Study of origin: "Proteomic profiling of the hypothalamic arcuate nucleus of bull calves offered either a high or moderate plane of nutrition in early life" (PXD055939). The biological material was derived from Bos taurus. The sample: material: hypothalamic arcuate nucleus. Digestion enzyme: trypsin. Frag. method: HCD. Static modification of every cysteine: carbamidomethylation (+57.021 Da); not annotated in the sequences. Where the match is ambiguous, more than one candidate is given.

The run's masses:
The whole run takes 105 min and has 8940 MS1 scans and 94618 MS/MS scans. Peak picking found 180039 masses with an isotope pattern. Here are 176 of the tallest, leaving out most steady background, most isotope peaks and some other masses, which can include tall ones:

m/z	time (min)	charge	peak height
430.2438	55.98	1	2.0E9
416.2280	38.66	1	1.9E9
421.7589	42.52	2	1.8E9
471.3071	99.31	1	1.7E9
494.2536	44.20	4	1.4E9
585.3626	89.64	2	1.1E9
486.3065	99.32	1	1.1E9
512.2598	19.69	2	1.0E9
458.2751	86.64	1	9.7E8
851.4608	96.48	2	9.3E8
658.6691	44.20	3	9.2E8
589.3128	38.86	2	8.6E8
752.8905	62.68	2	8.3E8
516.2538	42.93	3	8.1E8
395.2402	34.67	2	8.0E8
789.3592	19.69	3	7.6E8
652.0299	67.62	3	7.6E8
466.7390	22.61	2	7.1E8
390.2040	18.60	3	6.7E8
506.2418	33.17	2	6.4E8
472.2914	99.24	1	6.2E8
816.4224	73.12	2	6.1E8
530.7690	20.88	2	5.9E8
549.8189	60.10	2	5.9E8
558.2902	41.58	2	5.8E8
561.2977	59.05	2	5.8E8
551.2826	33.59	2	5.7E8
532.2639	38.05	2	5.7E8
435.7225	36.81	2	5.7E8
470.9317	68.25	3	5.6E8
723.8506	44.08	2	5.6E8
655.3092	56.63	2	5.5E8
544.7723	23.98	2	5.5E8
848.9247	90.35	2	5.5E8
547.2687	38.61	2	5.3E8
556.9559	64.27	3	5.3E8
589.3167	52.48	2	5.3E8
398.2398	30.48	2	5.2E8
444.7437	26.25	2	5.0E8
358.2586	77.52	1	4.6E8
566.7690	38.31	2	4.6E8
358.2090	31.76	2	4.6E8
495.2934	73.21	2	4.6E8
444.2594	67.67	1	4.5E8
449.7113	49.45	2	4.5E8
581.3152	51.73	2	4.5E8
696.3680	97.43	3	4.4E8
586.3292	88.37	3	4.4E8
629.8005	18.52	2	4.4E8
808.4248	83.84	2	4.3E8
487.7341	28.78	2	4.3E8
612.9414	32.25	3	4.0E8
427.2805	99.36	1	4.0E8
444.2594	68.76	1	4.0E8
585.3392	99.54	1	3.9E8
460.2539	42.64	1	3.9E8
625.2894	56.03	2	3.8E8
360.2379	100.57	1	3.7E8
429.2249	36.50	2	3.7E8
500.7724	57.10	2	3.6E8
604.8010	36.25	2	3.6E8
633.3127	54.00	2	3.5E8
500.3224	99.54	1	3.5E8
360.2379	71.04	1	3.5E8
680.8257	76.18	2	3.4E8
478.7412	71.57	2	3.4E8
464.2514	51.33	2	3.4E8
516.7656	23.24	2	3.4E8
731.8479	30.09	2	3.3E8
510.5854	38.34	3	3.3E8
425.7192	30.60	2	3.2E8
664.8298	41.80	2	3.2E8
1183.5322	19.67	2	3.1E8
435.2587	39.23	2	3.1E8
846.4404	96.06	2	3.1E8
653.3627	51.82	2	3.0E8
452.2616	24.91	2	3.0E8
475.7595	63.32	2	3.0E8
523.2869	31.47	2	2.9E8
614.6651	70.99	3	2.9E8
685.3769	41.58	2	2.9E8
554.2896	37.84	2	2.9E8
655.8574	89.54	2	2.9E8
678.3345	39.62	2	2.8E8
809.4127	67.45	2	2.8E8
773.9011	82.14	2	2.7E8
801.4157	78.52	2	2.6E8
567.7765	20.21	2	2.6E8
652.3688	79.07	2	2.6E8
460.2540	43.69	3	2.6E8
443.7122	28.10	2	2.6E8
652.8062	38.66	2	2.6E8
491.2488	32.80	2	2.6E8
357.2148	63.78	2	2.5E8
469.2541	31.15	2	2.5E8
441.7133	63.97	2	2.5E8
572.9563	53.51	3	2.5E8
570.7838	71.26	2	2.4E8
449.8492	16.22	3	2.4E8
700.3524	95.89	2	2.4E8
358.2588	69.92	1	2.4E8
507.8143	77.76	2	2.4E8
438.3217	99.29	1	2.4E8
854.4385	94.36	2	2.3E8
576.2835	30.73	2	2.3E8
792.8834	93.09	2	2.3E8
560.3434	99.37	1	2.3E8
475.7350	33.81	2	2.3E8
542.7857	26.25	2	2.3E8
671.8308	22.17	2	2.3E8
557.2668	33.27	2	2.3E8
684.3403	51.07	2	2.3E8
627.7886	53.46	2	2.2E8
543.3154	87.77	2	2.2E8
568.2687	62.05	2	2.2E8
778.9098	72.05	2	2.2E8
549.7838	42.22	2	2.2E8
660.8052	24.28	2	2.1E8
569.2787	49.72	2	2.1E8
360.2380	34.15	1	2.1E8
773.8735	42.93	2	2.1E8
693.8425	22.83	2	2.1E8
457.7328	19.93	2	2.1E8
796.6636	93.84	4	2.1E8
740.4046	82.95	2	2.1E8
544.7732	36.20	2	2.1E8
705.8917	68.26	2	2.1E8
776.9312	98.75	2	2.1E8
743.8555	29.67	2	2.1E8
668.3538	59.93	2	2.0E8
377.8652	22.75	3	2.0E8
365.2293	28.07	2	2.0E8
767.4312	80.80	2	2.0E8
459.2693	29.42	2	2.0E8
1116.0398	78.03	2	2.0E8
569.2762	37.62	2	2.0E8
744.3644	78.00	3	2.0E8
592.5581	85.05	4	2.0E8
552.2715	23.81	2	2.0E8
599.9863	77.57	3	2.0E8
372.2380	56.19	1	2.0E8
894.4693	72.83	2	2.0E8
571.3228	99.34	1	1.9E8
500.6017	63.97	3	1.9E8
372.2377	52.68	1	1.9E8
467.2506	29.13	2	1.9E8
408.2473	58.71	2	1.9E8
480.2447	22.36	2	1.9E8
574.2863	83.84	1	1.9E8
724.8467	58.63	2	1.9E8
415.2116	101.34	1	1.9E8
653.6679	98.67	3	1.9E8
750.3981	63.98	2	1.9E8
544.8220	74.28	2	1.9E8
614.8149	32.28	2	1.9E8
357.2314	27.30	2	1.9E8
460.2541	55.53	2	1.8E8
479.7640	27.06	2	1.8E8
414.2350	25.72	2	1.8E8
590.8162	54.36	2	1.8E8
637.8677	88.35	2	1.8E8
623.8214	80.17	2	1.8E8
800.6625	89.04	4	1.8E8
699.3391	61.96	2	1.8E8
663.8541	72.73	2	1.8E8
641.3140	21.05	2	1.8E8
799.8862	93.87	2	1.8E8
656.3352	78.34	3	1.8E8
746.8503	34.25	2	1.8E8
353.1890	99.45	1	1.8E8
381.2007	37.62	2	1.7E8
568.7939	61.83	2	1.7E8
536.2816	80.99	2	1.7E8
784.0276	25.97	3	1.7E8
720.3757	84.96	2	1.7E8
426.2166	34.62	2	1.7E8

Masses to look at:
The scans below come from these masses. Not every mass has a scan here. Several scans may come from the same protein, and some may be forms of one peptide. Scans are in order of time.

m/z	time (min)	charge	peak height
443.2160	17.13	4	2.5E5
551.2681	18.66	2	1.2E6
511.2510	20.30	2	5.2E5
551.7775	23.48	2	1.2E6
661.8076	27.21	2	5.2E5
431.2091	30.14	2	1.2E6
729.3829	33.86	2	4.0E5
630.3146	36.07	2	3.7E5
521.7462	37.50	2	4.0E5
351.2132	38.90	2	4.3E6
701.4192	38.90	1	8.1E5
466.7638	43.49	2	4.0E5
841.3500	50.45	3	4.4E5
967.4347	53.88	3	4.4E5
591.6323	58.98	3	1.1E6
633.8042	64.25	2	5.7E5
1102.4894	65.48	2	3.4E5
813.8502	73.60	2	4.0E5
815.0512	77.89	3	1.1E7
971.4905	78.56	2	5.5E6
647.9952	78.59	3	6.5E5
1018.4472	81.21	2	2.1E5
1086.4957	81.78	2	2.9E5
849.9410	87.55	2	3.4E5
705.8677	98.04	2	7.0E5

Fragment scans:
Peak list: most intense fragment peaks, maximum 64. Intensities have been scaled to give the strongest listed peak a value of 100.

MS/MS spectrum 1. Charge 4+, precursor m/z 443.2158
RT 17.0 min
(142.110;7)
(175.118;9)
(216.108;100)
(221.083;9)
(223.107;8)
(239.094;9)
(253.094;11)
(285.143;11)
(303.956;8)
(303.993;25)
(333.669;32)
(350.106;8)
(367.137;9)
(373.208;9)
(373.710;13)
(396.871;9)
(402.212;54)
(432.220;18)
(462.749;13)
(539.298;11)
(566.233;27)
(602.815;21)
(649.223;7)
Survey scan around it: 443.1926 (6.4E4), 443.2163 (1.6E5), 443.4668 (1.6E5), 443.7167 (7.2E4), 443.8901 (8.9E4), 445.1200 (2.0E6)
Annotated peaks: 175.118 [y1], 432.220 [y4], 285.143 [y5^2], 333.669 [y6^2], 602.815 [y11^2], 402.212 [y11^3], 566.233 [b5], 253.094 [int. HD], 367.137 [int. NHD], 539.298 [int. PGVRE]
Top hit: AQNHDPGVREPHEGAR
Estimated confidence: fairly high, 90%
Protein: DnaJ heat shock protein family (Hsp40) member B2 (DNAJB2, F6RC82)

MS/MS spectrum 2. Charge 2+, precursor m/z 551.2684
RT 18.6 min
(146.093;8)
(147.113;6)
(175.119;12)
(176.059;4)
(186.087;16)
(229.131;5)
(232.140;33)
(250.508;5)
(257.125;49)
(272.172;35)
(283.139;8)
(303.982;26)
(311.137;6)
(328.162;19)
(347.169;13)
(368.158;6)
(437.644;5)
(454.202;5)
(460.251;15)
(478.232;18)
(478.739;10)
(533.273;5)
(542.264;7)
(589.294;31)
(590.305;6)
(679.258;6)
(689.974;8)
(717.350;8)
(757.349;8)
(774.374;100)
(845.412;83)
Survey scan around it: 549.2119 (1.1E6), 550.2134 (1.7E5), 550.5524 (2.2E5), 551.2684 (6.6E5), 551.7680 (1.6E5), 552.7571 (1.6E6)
Annotated peaks: 175.119 [y1], 232.140 [y2], 347.169 [y3], 460.251 [y4], 589.294 [y5], 717.350 [y6], 774.374 [y7], 845.412 [y8], 257.125 [b3], 328.162 [b4], 757.349 [y7-NH3], 478.232 [y9-H2O^2], 311.137 [b4-NH3], 368.158 [b5-NH3], 229.131 [a3], 542.264 [parent-H2O^2], 186.087 [int. GQ]
Top hit: AGQAGQELDGR
Estimated confidence: high, 99%
Protein: Cysteine--tRNA ligase, cytoplasmic (CARS1, A0AAF6DLF4)

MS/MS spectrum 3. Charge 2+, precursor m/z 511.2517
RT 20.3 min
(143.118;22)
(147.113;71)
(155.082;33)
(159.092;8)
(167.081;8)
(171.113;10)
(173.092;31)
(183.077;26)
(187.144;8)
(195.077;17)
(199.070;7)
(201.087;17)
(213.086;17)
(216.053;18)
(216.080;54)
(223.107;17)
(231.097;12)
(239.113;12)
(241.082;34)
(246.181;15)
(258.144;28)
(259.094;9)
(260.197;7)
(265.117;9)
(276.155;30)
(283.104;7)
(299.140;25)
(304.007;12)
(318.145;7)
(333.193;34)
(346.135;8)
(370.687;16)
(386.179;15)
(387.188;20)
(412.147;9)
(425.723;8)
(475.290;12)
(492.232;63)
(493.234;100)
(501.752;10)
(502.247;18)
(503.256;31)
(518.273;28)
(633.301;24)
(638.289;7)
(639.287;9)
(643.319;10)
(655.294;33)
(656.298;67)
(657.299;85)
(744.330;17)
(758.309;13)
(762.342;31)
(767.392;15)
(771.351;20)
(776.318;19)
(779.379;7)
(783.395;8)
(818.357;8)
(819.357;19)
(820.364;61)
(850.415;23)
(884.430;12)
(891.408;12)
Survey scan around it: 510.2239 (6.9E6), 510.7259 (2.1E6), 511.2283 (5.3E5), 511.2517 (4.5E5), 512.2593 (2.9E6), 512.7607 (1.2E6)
Annotated peaks: 147.113 [y1], 246.181 [y2], 783.395 [y7], 884.430 [y8], 239.113 [b2], 776.318 [b7], 758.309 [b7-H2O], 502.247 [parent-H2O^2]
Top hit: HTTFSSDVK
Estimated confidence: fairly high, 90%
Protein: Dedicator of cytokinesis 9 (DOCK9, A0AAA9SXQ9)

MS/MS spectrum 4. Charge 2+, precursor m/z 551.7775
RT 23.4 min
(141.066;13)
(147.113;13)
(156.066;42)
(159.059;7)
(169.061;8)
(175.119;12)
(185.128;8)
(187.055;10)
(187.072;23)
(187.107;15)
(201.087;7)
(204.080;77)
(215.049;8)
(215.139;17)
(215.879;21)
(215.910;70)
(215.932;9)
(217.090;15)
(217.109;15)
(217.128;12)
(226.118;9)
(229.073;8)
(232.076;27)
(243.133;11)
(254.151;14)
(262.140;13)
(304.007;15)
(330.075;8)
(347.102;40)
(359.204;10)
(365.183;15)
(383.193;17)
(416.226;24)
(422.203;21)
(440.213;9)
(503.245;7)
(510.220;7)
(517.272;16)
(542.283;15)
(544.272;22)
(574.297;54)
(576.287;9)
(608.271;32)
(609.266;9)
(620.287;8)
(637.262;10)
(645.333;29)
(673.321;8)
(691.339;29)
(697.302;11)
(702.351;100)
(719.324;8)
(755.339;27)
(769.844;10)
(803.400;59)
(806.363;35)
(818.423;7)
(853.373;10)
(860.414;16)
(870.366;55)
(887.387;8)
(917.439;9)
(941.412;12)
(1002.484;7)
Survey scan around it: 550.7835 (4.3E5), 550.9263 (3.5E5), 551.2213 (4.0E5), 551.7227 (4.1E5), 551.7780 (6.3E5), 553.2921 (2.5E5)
Annotated peaks: 175.119 [y1], 359.204 [y3], 416.226 [y4], 517.272 [y5], 574.297 [y6], 645.333 [y7], 702.351 [y8], 803.400 [y9], 187.072 [b2], 169.061 [b2-H2O], 383.193 [b4-H2O], 440.213 [b5-H2O]
Top hit: EGLTGAGTGPSR
Estimated confidence: high, 99%
Protein: DnaJ heat shock protein family (Hsp40) member B2 (DNAJB2, F6RC82)
Probable co-eluting peptide: CADFGM(+15.99)AADK (2+), giving 147.113 [y1], 232.076 [b2], 262.140 [y2], 347.102 [b3], 608.271 [y6], 755.339 [y7], 870.366 [y8]

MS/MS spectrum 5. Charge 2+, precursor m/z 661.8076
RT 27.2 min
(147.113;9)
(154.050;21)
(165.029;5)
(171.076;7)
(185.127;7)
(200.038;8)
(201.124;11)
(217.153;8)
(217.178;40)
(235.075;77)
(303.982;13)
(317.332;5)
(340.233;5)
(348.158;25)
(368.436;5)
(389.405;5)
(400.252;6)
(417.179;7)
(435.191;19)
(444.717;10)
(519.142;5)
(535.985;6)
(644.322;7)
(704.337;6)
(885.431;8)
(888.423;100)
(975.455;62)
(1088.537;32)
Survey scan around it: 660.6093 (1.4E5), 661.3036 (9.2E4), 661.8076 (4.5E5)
Annotated peaks: 147.113 [y1], 400.252 [y4], 704.337 [y7], 888.423 [y9], 444.717 [y9^2], 975.455 [y10], 1088.537 [y11], 235.075 [b2], 348.158 [b3], 435.191 [b4], 171.076 [b2-CH4SO], 417.179 [b4-H2O], 201.124 [int. IS]
Top hit: SM(+15.99)ISPSGSCGPVK
Estimated confidence: high, 99%
Protein: General transcription factor II-I (GTF2I, A7MB80)

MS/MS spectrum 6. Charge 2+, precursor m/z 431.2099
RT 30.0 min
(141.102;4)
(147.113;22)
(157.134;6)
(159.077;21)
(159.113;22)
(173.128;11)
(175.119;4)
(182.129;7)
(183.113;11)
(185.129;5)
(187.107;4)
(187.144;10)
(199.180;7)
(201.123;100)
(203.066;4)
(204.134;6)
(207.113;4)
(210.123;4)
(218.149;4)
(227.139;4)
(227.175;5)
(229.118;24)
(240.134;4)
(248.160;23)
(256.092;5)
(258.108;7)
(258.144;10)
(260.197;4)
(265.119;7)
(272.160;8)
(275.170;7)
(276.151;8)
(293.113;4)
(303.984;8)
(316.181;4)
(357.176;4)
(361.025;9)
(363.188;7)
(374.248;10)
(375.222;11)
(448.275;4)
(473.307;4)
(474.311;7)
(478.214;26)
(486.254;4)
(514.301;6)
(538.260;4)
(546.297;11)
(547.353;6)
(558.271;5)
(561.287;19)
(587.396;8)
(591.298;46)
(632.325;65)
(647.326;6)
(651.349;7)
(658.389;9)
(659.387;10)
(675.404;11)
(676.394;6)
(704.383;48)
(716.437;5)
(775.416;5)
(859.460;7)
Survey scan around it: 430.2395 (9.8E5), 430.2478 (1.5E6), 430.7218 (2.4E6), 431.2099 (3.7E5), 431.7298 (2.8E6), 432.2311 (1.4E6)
Annotated peaks: 147.113 [y1], 260.197 [y2], 316.181 [y5^2], 203.066 [a2]
Top hit: DDHSFLK
Estimated confidence: fairly high, 90%
Protein: MHC class II DQA2 (BoLA-DQA2, Q30264)
Probable co-eluting peptide: SALLDDTK (2+), giving 159.077 [b2], 248.160 [y2], 272.160 [b3], 363.188 [y3], 478.214 [y4], 591.298 [y5], 704.383 [y6], 775.416 [y7]

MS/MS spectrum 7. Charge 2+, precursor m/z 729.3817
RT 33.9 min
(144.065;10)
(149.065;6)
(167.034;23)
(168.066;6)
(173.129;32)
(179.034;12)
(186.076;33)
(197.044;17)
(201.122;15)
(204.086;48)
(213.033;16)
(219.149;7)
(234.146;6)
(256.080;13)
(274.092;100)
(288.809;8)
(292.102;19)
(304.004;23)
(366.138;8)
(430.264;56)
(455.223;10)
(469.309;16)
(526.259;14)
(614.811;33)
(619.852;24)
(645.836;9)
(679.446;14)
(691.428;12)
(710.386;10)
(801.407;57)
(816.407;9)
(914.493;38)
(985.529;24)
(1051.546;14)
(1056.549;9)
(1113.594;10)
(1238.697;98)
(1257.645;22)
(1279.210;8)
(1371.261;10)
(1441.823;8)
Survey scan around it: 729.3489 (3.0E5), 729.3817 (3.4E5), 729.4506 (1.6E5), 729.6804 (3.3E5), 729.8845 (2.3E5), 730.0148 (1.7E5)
Annotated peaks: 801.407 [y9], 914.493 [y10], 985.529 [y11], 1056.549 [y12], 1113.594 [y13], 1257.645 [y15], 201.122 [b2], 455.223 [b6-H2O], 526.259 [b7-H2O], 710.386 [b9-H2O], 173.129 [a2]
Top hit: TVGSGAALAPAGASAEK
Estimated confidence: fairly high, 90%
Protein: Kinesin family member 13B (KIF13B, A0A3Q1NM85)

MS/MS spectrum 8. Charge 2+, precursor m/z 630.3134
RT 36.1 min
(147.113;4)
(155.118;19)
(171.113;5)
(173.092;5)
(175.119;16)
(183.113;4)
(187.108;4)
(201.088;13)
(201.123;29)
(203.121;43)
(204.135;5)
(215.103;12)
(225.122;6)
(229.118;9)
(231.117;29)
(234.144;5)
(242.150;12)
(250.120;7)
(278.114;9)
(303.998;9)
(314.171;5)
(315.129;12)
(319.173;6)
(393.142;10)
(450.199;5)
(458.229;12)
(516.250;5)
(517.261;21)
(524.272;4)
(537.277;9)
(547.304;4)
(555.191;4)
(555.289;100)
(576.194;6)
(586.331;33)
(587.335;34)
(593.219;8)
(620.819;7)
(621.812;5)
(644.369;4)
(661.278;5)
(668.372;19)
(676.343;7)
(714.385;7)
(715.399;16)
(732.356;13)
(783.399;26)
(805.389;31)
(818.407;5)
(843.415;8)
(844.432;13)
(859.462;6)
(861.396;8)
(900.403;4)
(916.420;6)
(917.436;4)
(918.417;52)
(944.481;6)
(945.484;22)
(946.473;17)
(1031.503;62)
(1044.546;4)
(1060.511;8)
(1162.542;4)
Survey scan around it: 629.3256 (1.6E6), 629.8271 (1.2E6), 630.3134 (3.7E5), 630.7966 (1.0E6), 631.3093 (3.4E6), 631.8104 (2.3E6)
Annotated peaks: 147.113 [y1], 204.135 [y2], 644.369 [y7], 715.399 [y8], 859.462 [y10], 1031.503 [y12], 516.250 [y12^2], 229.118 [b2], 187.108 [y2-NH3], 314.171 [y7-NH3^2], 201.123 [a2], 621.812 [parent-NH3^2]
Top hit: DLGDGSAGAQALGK
Estimated confidence: fairly high, 90%
Protein: Kinesin family member 13B (KIF13B, A0A3Q1NM85)
Probable co-eluting peptide: AENYDIPPADR (2+), giving 175.119 [y1], 201.088 [b2], 315.129 [b3], 555.289 [y5], 593.219 [b5], 668.372 [y6], 783.399 [y7], 900.403 [b8]

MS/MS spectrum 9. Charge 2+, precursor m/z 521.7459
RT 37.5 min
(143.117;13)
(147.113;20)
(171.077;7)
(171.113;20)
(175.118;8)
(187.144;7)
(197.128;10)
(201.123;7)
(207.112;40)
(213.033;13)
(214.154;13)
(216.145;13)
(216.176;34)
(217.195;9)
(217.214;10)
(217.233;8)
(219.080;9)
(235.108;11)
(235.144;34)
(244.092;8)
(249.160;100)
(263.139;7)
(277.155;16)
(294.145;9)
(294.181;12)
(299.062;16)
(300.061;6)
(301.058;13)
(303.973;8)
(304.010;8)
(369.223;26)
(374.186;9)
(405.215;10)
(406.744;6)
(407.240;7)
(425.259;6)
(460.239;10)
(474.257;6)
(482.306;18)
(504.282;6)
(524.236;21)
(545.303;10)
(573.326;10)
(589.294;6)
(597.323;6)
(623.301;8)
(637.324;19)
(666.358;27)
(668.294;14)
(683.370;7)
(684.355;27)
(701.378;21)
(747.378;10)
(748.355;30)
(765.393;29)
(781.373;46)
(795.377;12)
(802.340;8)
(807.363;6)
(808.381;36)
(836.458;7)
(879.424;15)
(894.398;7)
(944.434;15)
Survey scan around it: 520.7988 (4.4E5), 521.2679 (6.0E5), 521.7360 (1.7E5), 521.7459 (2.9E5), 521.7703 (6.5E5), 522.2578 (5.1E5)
Annotated peaks: 147.113 [y1], 294.181 [y2], 623.301 [y5], 808.381 [y7], 879.424 [y8], 235.108 [b2], 277.155 [y2-NH3], 207.112 [a2]
Top hit: YAGQDDVFK
Estimated confidence: high, 98%
Protein: Kinesin family member 13B (KIF13B, A0A3Q1NM85)

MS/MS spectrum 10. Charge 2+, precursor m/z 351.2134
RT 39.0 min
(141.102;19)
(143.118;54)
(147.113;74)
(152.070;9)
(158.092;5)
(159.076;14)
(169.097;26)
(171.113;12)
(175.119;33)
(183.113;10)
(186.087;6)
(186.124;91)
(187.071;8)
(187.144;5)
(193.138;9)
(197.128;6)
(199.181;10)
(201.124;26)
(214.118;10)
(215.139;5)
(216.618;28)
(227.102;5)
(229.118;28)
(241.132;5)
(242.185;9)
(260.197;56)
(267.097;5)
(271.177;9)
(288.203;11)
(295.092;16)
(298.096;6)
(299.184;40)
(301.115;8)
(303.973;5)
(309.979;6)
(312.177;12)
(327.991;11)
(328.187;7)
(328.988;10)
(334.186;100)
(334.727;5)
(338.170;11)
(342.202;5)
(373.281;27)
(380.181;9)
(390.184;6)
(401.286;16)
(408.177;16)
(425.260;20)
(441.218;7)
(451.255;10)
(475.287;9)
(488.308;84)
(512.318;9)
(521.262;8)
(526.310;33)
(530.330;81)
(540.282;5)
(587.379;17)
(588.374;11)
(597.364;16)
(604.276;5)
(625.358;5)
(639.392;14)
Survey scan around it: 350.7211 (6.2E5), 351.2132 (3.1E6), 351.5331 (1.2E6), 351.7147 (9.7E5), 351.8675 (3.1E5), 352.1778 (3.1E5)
Annotated peaks: 147.113 [y1], 260.197 [y2], 373.281 [y3], 488.308 [y4], 587.379 [y5], 214.118 [b3], 242.185 [y2-H2O], 186.124 [a3], 328.187 [int. VDI], 342.202 [int. DIL]
Top hit: GGVDILK
Estimated confidence: high, 98%
Protein: Teashirt zinc finger homeobox 1 (TSHZ1, G3MY13)

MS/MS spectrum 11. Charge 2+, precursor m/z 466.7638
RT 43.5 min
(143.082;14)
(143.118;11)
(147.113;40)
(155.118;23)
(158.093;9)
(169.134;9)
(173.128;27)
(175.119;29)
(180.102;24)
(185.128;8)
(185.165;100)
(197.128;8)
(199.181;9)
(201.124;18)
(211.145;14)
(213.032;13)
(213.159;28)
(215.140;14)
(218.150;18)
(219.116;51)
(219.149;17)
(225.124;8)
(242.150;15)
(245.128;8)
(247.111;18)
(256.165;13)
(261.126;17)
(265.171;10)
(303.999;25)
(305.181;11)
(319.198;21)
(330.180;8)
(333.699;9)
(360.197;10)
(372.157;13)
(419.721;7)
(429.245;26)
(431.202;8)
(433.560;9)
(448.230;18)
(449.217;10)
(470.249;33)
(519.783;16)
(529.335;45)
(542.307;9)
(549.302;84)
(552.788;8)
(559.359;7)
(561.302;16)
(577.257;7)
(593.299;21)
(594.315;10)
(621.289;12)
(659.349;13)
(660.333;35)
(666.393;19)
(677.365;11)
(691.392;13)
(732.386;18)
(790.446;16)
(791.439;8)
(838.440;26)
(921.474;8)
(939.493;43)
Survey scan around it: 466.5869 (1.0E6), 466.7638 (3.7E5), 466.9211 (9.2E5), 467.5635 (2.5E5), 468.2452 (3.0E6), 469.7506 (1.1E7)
Annotated peaks: 147.113 [y1], 218.150 [y2], 305.181 [y3], 549.302 [y5], 677.365 [y6], 790.446 [y7], 143.082 [b2], 256.165 [b3], 201.124 [y2-NH3], 659.349 [y6-H2O], 660.333 [y6-NH3], 330.180 [y6-H2O^2]
Top hit: AALQPFSAK
Estimated confidence: high, 99%
Protein: Cysteine--tRNA ligase, cytoplasmic (CARS1, A0AAF6DLF4)
Probable co-eluting peptide: VIM(+15.99)VTGDHPITAK (3+), giving 213.159 [b2], 319.198 [y3], 360.197 [b3], 529.335 [y5], 666.393 [y6], 838.440 [y8], 939.493 [y9]

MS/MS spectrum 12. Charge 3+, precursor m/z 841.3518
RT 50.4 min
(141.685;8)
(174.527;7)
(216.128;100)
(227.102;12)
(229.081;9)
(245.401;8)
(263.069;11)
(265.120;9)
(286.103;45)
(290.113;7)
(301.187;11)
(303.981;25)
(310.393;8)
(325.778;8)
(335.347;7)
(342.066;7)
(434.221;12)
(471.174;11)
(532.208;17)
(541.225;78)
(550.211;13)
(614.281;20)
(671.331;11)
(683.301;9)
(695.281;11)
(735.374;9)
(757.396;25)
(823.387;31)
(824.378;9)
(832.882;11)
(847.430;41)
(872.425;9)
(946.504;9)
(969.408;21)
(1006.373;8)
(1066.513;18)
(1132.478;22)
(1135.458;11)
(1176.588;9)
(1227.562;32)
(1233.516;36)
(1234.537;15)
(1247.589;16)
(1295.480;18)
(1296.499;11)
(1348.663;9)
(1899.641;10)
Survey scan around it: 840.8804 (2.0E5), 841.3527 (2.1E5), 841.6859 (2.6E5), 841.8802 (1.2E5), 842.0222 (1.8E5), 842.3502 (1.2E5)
Annotated peaks: 757.396 [y6], 872.425 [y7], 1227.562 [y10], 614.281 [y10^2], 1135.458 [b9], 1295.480 [b10]
Top hit: GPVYHEYCECPEEDPQAWQK
Estimated confidence: low, 60%
Protein: Protein O-glucosyltransferase 3 (POGLUT3, A0ABI0NR43), if the peptide is right

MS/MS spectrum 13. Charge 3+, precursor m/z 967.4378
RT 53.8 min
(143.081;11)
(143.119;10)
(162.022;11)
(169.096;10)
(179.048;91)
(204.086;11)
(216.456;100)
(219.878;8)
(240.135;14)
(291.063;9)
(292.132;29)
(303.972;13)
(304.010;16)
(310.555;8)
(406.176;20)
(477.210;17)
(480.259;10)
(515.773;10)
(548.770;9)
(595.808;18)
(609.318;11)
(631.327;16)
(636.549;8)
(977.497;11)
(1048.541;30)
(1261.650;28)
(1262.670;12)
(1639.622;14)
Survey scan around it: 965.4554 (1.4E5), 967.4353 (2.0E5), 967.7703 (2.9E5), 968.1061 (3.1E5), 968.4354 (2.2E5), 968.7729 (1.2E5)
Annotated peaks: 179.048 [y1], 292.132 [y2], 406.176 [y4], 477.210 [y5], 1639.622 [y15], 143.081 [b2], 595.808 [b13^2], 1261.650 [b14], 631.327 [b14^2], 169.096 [int. AP], 240.135 [int. AAP]
Top hit: AAAPPQAKPEGTAAPAAEEEEDEYAGGLC
Estimated confidence: fairly high, 90%
Protein: Gamma-soluble NSF attachment protein (NAPG, P81127)

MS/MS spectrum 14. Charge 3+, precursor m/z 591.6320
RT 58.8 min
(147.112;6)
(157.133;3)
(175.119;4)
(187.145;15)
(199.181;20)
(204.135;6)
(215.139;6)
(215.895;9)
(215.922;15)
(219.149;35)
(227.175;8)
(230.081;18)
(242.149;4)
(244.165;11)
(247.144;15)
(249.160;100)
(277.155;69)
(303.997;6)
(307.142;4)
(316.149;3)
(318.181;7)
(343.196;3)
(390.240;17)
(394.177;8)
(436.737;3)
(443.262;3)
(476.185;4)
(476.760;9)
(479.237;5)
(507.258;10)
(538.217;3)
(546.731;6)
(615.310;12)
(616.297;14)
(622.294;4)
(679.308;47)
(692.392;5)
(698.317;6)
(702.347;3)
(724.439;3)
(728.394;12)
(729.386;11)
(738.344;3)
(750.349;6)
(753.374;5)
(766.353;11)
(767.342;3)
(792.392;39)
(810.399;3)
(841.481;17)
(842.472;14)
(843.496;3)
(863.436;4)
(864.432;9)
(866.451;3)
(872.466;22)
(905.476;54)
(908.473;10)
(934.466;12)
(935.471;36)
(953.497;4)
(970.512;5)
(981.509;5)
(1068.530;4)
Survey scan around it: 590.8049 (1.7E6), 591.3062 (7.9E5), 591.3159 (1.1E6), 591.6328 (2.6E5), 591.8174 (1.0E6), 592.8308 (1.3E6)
Annotated peaks: 147.112 [y1], 244.165 [y2], 692.392 [y6], 908.473 [y8], 479.237 [b5], 766.353 [b8]
Top hit: NGHAVTEGVSETSFLPK
Estimated confidence: fairly high, 90%
Protein: MHC class II DQA2 (BoLA-DQA2, Q30264)
Probable co-eluting peptide: YIIIGDM(+15.99)GVGK (2+), giving 204.135 [y2], 277.155 [b2], 390.240 [b3], 507.258 [y5], 679.308 [y7], 792.392 [y8], 905.476 [y9]

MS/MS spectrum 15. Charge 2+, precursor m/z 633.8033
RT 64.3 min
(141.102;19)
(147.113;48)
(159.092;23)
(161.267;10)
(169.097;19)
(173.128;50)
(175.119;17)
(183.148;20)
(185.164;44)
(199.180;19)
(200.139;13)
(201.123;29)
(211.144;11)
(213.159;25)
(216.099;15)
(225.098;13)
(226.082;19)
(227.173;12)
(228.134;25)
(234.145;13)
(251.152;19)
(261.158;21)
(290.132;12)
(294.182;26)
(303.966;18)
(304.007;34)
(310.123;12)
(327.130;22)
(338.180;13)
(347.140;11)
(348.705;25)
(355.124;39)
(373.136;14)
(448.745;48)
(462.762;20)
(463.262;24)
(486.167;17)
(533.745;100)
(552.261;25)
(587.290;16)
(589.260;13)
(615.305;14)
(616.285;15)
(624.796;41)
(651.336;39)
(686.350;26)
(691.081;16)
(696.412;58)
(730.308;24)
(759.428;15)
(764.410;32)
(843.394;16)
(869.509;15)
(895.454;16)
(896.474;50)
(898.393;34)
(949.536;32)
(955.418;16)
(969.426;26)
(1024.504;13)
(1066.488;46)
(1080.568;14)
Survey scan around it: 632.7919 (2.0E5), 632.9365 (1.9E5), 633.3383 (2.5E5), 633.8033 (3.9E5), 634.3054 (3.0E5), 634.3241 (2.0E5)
Annotated peaks: 147.113 [y1], 294.182 [y2], 552.261 [y4], 651.336 [y5], 764.410 [y6], 895.454 [y7], 1024.504 [y8], 616.285 [b5], 225.098 [b2-H2O], 226.082 [b2-NH3], 355.124 [b3-NH3], 486.167 [b4-NH3], 955.418 [b8-H2O], 624.796 [parent-H2O^2]
Top hit: QNEMLVEEFK
Estimated confidence: medium, 65%
Close rivals: QNEMIVEEFK (very low, 35%)
Leucine and isoleucine cannot be told apart here.
Protein: Uveal autoantigen with coiled-coil domains and ankyrin repeats protein (UACA, Q8HYY4)

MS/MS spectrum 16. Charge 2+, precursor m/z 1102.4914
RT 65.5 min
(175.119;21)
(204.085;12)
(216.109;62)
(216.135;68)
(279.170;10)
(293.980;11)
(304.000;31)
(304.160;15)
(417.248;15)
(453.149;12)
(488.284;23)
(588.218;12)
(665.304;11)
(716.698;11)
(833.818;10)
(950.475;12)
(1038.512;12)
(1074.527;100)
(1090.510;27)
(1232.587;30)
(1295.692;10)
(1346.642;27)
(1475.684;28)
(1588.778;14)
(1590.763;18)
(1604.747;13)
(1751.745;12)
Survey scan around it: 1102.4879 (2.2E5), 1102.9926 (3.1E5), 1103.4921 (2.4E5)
Annotated peaks: 175.119 [y1], 304.160 [y2], 417.248 [y3], 488.284 [y4], 1074.527 [y10], 1232.587 [y12], 1346.642 [y13], 1475.684 [y14], 1588.778 [y15], 453.149 [b4], 665.304 [y13-NH3^2]
Top hit: ASM(+15.99)M(+15.99)YLENGTPDTAAMALER
Estimated confidence: high, 99%
Protein: Gamma-soluble NSF attachment protein (NAPG, P81127)

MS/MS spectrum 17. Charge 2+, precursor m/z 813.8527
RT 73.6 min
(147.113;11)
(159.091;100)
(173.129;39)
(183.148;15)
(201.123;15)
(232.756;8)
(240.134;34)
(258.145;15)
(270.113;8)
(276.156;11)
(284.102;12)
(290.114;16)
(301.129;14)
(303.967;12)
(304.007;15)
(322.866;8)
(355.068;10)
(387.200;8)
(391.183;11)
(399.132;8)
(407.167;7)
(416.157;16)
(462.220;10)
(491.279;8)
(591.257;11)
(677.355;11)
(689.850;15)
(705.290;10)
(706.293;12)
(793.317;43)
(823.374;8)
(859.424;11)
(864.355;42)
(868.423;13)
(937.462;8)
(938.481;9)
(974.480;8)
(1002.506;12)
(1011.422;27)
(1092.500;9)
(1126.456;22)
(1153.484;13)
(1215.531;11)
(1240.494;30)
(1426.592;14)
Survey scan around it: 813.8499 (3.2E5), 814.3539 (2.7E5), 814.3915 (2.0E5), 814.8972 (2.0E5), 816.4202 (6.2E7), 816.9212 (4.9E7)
Annotated peaks: 147.113 [y1], 276.156 [y2], 391.183 [y3], 462.220 [y4], 591.257 [y5], 706.293 [y6], 793.317 [y7], 864.355 [y8], 1011.422 [y9], 1126.456 [y10], 1240.494 [y11], 1426.592 [y12], 201.123 [b2], 387.200 [b3], 258.145 [y2-H2O], 705.290 [y12-NH3^2], 173.129 [a2], 301.129 [int. WN], 416.157 [int. WND], 159.091 [imm. W]
Top hit: SIWNDFASDEADEK
Estimated confidence: high, 99%
Protein: Claudin domain-containing protein 1 (CLDND1, A0A3Q1N9J7)

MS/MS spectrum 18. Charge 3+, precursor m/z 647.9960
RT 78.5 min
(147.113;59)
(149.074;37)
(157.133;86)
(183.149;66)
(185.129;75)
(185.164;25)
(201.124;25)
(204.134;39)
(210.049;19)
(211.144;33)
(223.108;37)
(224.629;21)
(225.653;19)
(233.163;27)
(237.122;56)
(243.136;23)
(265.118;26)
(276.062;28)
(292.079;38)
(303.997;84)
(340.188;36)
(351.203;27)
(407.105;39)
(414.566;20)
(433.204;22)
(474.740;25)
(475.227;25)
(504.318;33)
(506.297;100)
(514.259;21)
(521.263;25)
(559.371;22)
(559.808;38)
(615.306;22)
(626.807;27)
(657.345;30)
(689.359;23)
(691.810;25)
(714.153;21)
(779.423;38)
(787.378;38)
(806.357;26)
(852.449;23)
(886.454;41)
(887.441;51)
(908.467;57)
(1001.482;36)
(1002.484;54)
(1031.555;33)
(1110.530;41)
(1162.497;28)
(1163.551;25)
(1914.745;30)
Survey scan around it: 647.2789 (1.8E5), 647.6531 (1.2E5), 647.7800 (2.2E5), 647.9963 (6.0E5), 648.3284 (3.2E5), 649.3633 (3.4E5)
Annotated peaks: 147.113 [y1], 506.297 [y4], 779.423 [y7], 908.467 [y8], 559.808 [y10^2], 265.118 [b2], 1163.551 [b10], 806.357 [b7-H2O], 237.122 [a2], 340.188 [int. PIE]
Top hit: TYTDELTPIESSVPVYK
Estimated confidence: fairly high, 90%
Protein: NADH dehydrogenase [ubiquinone] iron-sulfur protein 3, mitochondrial (NDUFS3, P23709)

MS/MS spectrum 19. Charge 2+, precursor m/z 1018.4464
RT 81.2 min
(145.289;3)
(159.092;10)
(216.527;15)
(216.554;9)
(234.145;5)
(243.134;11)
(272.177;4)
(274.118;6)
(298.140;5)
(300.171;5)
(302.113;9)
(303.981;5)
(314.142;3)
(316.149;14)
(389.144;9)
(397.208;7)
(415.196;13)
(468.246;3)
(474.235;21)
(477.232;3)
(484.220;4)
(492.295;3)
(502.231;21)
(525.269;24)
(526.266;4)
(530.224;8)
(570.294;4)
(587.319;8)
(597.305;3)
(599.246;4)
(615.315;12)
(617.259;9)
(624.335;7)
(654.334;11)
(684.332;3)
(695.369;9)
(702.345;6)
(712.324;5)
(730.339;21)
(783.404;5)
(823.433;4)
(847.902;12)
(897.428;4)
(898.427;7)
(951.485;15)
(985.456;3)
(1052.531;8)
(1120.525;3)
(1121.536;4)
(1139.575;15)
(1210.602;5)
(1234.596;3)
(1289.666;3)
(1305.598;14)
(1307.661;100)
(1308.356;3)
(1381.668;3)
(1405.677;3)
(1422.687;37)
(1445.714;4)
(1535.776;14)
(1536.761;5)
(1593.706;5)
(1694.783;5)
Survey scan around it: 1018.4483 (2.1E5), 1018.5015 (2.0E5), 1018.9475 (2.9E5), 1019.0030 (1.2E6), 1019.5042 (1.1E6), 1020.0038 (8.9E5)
Annotated peaks: 492.295 [y4], 1305.598 [y11], 1593.706 [y14], 314.142 [b3], 530.224 [b5], 617.259 [b6], 599.246 [b6-H2O], 502.231 [a5]
Top hit: NAQESSNPEDEVDEFLGR
Estimated confidence: fairly high, 90%
Protein: Adenylate cyclase type 5 (ADCY5, E1BHU9)

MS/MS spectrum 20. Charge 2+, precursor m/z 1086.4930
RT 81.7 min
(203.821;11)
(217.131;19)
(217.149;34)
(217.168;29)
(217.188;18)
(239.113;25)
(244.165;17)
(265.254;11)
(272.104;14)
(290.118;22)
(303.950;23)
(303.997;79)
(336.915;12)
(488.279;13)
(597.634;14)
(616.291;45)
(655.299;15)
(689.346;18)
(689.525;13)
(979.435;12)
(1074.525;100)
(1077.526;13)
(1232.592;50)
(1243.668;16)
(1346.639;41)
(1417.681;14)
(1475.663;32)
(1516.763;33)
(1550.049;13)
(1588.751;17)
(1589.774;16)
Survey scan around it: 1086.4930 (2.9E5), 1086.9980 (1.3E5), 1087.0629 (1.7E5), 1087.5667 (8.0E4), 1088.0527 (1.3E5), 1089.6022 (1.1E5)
Compared with scan 16, the neutral mass is about 32.00 Da lighter. Shared peaks include that scan's y4, y10, y12, y13, y14 and y15.
Annotated peaks: 488.279 [y4], 1074.525 [y10], 1232.592 [y12], 1346.639 [y13], 1475.663 [y14], 1588.751 [y15], 290.118 [b3], 272.104 [b3-H2O]
Top hit: ASMMYLENGTPDTAAMALER
Estimated confidence: fairly high, 90%
Protein: Gamma-soluble NSF attachment protein (NAPG, P81127)

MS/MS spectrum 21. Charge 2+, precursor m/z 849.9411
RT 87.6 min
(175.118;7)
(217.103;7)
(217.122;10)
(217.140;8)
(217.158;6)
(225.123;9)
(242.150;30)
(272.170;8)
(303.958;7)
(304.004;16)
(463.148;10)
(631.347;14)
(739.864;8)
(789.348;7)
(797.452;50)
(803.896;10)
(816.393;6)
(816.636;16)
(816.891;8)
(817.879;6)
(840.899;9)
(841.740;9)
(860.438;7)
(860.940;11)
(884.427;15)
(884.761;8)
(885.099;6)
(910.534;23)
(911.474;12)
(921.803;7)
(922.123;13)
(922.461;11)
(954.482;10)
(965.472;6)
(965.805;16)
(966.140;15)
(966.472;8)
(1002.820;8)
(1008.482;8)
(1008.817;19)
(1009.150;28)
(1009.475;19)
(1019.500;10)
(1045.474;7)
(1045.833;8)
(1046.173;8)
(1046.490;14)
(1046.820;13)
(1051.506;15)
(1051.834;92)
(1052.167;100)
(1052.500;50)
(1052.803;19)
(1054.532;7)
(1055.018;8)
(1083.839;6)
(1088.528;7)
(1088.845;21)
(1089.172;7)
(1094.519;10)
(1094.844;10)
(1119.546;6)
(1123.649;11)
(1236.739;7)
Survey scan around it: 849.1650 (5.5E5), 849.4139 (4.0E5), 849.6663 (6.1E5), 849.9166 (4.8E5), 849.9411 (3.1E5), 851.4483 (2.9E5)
Annotated peaks: 175.118 [y1], 797.452 [y7], 910.534 [y8], 1123.649 [y10], 1236.739 [y11], 463.148 [b4], 789.348 [b7], 884.427 [b8-H2O]
Top hit: DM(+15.99)EALNVLPPDVLTR
Estimated confidence: fairly high, 90%
Protein: Cysteine--tRNA ligase, cytoplasmic (CARS1, A0AAF6DLF4)

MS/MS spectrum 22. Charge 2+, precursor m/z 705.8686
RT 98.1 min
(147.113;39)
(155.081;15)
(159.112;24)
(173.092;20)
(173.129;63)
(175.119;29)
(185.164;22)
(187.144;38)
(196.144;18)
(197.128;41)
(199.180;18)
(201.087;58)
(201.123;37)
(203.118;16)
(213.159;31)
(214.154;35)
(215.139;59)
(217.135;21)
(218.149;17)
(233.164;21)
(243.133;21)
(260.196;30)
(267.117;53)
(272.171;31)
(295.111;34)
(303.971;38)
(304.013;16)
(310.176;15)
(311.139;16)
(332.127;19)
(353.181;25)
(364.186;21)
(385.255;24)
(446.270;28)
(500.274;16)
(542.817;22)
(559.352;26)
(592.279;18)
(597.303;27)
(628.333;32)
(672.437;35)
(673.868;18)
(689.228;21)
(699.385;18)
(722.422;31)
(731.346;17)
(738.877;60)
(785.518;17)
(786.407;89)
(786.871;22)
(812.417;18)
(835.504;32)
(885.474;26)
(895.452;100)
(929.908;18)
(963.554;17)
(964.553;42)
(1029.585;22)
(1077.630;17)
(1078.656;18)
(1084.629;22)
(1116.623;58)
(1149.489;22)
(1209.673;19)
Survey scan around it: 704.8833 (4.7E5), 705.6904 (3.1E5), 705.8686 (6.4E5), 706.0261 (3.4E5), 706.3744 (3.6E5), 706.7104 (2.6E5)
Annotated peaks: 175.119 [y1], 446.270 [y4], 559.352 [y5], 672.437 [y6], 785.518 [y7], 1029.585 [y9], 1116.623 [y10], 295.111 [b2], 267.117 [a2], 673.868 [parent-CH4SO^2]
Top hit: M(+15.99)FSDEILLSLAR
Estimated confidence: high, 99%
Protein: Protein O-glucosyltransferase 3 (POGLUT3, A0ABI0NR43)

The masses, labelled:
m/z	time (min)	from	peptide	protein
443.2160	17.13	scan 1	AQNHDPGVREPHEGAR	DNAJB2
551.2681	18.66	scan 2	AGQAGQELDGR	CARS1
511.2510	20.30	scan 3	HTTFSSDVK	DOCK9
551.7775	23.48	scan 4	EGLTGAGTGPSR	DNAJB2
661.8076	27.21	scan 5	SM(+15.99)ISPSGSCGPVK	GTF2I
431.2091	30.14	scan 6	DDHSFLK	BoLA-DQA2
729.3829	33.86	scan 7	TVGSGAALAPAGASAEK	KIF13B
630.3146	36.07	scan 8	DLGDGSAGAQALGK	KIF13B
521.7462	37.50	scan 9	YAGQDDVFK	KIF13B
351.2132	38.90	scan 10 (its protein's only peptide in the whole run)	GGVDILK	TSHZ1 (rests on one peptide)
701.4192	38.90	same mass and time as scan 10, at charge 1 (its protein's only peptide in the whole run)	GGVDILK	TSHZ1 (rests on one peptide)
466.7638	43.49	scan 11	AALQPFSAK	CARS1
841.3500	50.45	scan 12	GPVYHEYCECPEEDPQAWQK (uncertain)	POGLUT3, if the peptide is right
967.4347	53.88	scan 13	AAAPPQAKPEGTAAPAAEEEEDEYAGGLC	NAPG
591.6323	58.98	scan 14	NGHAVTEGVSETSFLPK	BoLA-DQA2
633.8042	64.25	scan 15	QNEMLVEEFK (I or L uncertain)	UACA
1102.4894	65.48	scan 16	ASM(+15.99)M(+15.99)YLENGTPDTAAMALER	NAPG
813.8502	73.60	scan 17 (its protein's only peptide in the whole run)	SIWNDFASDEADEK	CLDND1 (rests on one peptide)
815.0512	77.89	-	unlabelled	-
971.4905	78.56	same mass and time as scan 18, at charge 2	TYTDELTPIESSVPVYK	NDUFS3
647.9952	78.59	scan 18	TYTDELTPIESSVPVYK	NDUFS3
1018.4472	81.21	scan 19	NAQESSNPEDEVDEFLGR	ADCY5
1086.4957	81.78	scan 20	ASMMYLENGTPDTAAMALER	NAPG
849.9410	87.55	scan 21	DM(+15.99)EALNVLPPDVLTR	CARS1
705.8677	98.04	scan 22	M(+15.99)FSDEILLSLAR	POGLUT3

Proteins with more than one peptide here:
- Scans 1 and 4: 2 peptides of DnaJ heat shock protein family (Hsp40) member B2 (DNAJB2, F6RC82). These scans cover residues 71-82 and 290-305 of its 325 residues.
- Scans 2, 11 and 21: 3 peptides of Cysteine--tRNA ligase, cytoplasmic (CARS1, A0AAF6DLF4). These scans cover residues 215-223, 256-266 and 321-335 of its 843 residues.
- Scans 6 and 14: 2 peptides of MHC class II DQA2 (BoLA-DQA2, Q30264). These scans cover residues 151-174 of its 269 residues.
- Scans 7, 8 and 9: 3 peptides of Kinesin family member 13B (KIF13B, A0A3Q1NM85). These scans cover residues 210-218, 1742-1758 and 1855-1868 of its 2018 residues.
- Scans 13, 16 and 20: 2 peptides of Gamma-soluble NSF attachment protein (NAPG, P81127). These scans cover residues 101-120 and 284-312 of its 312 residues.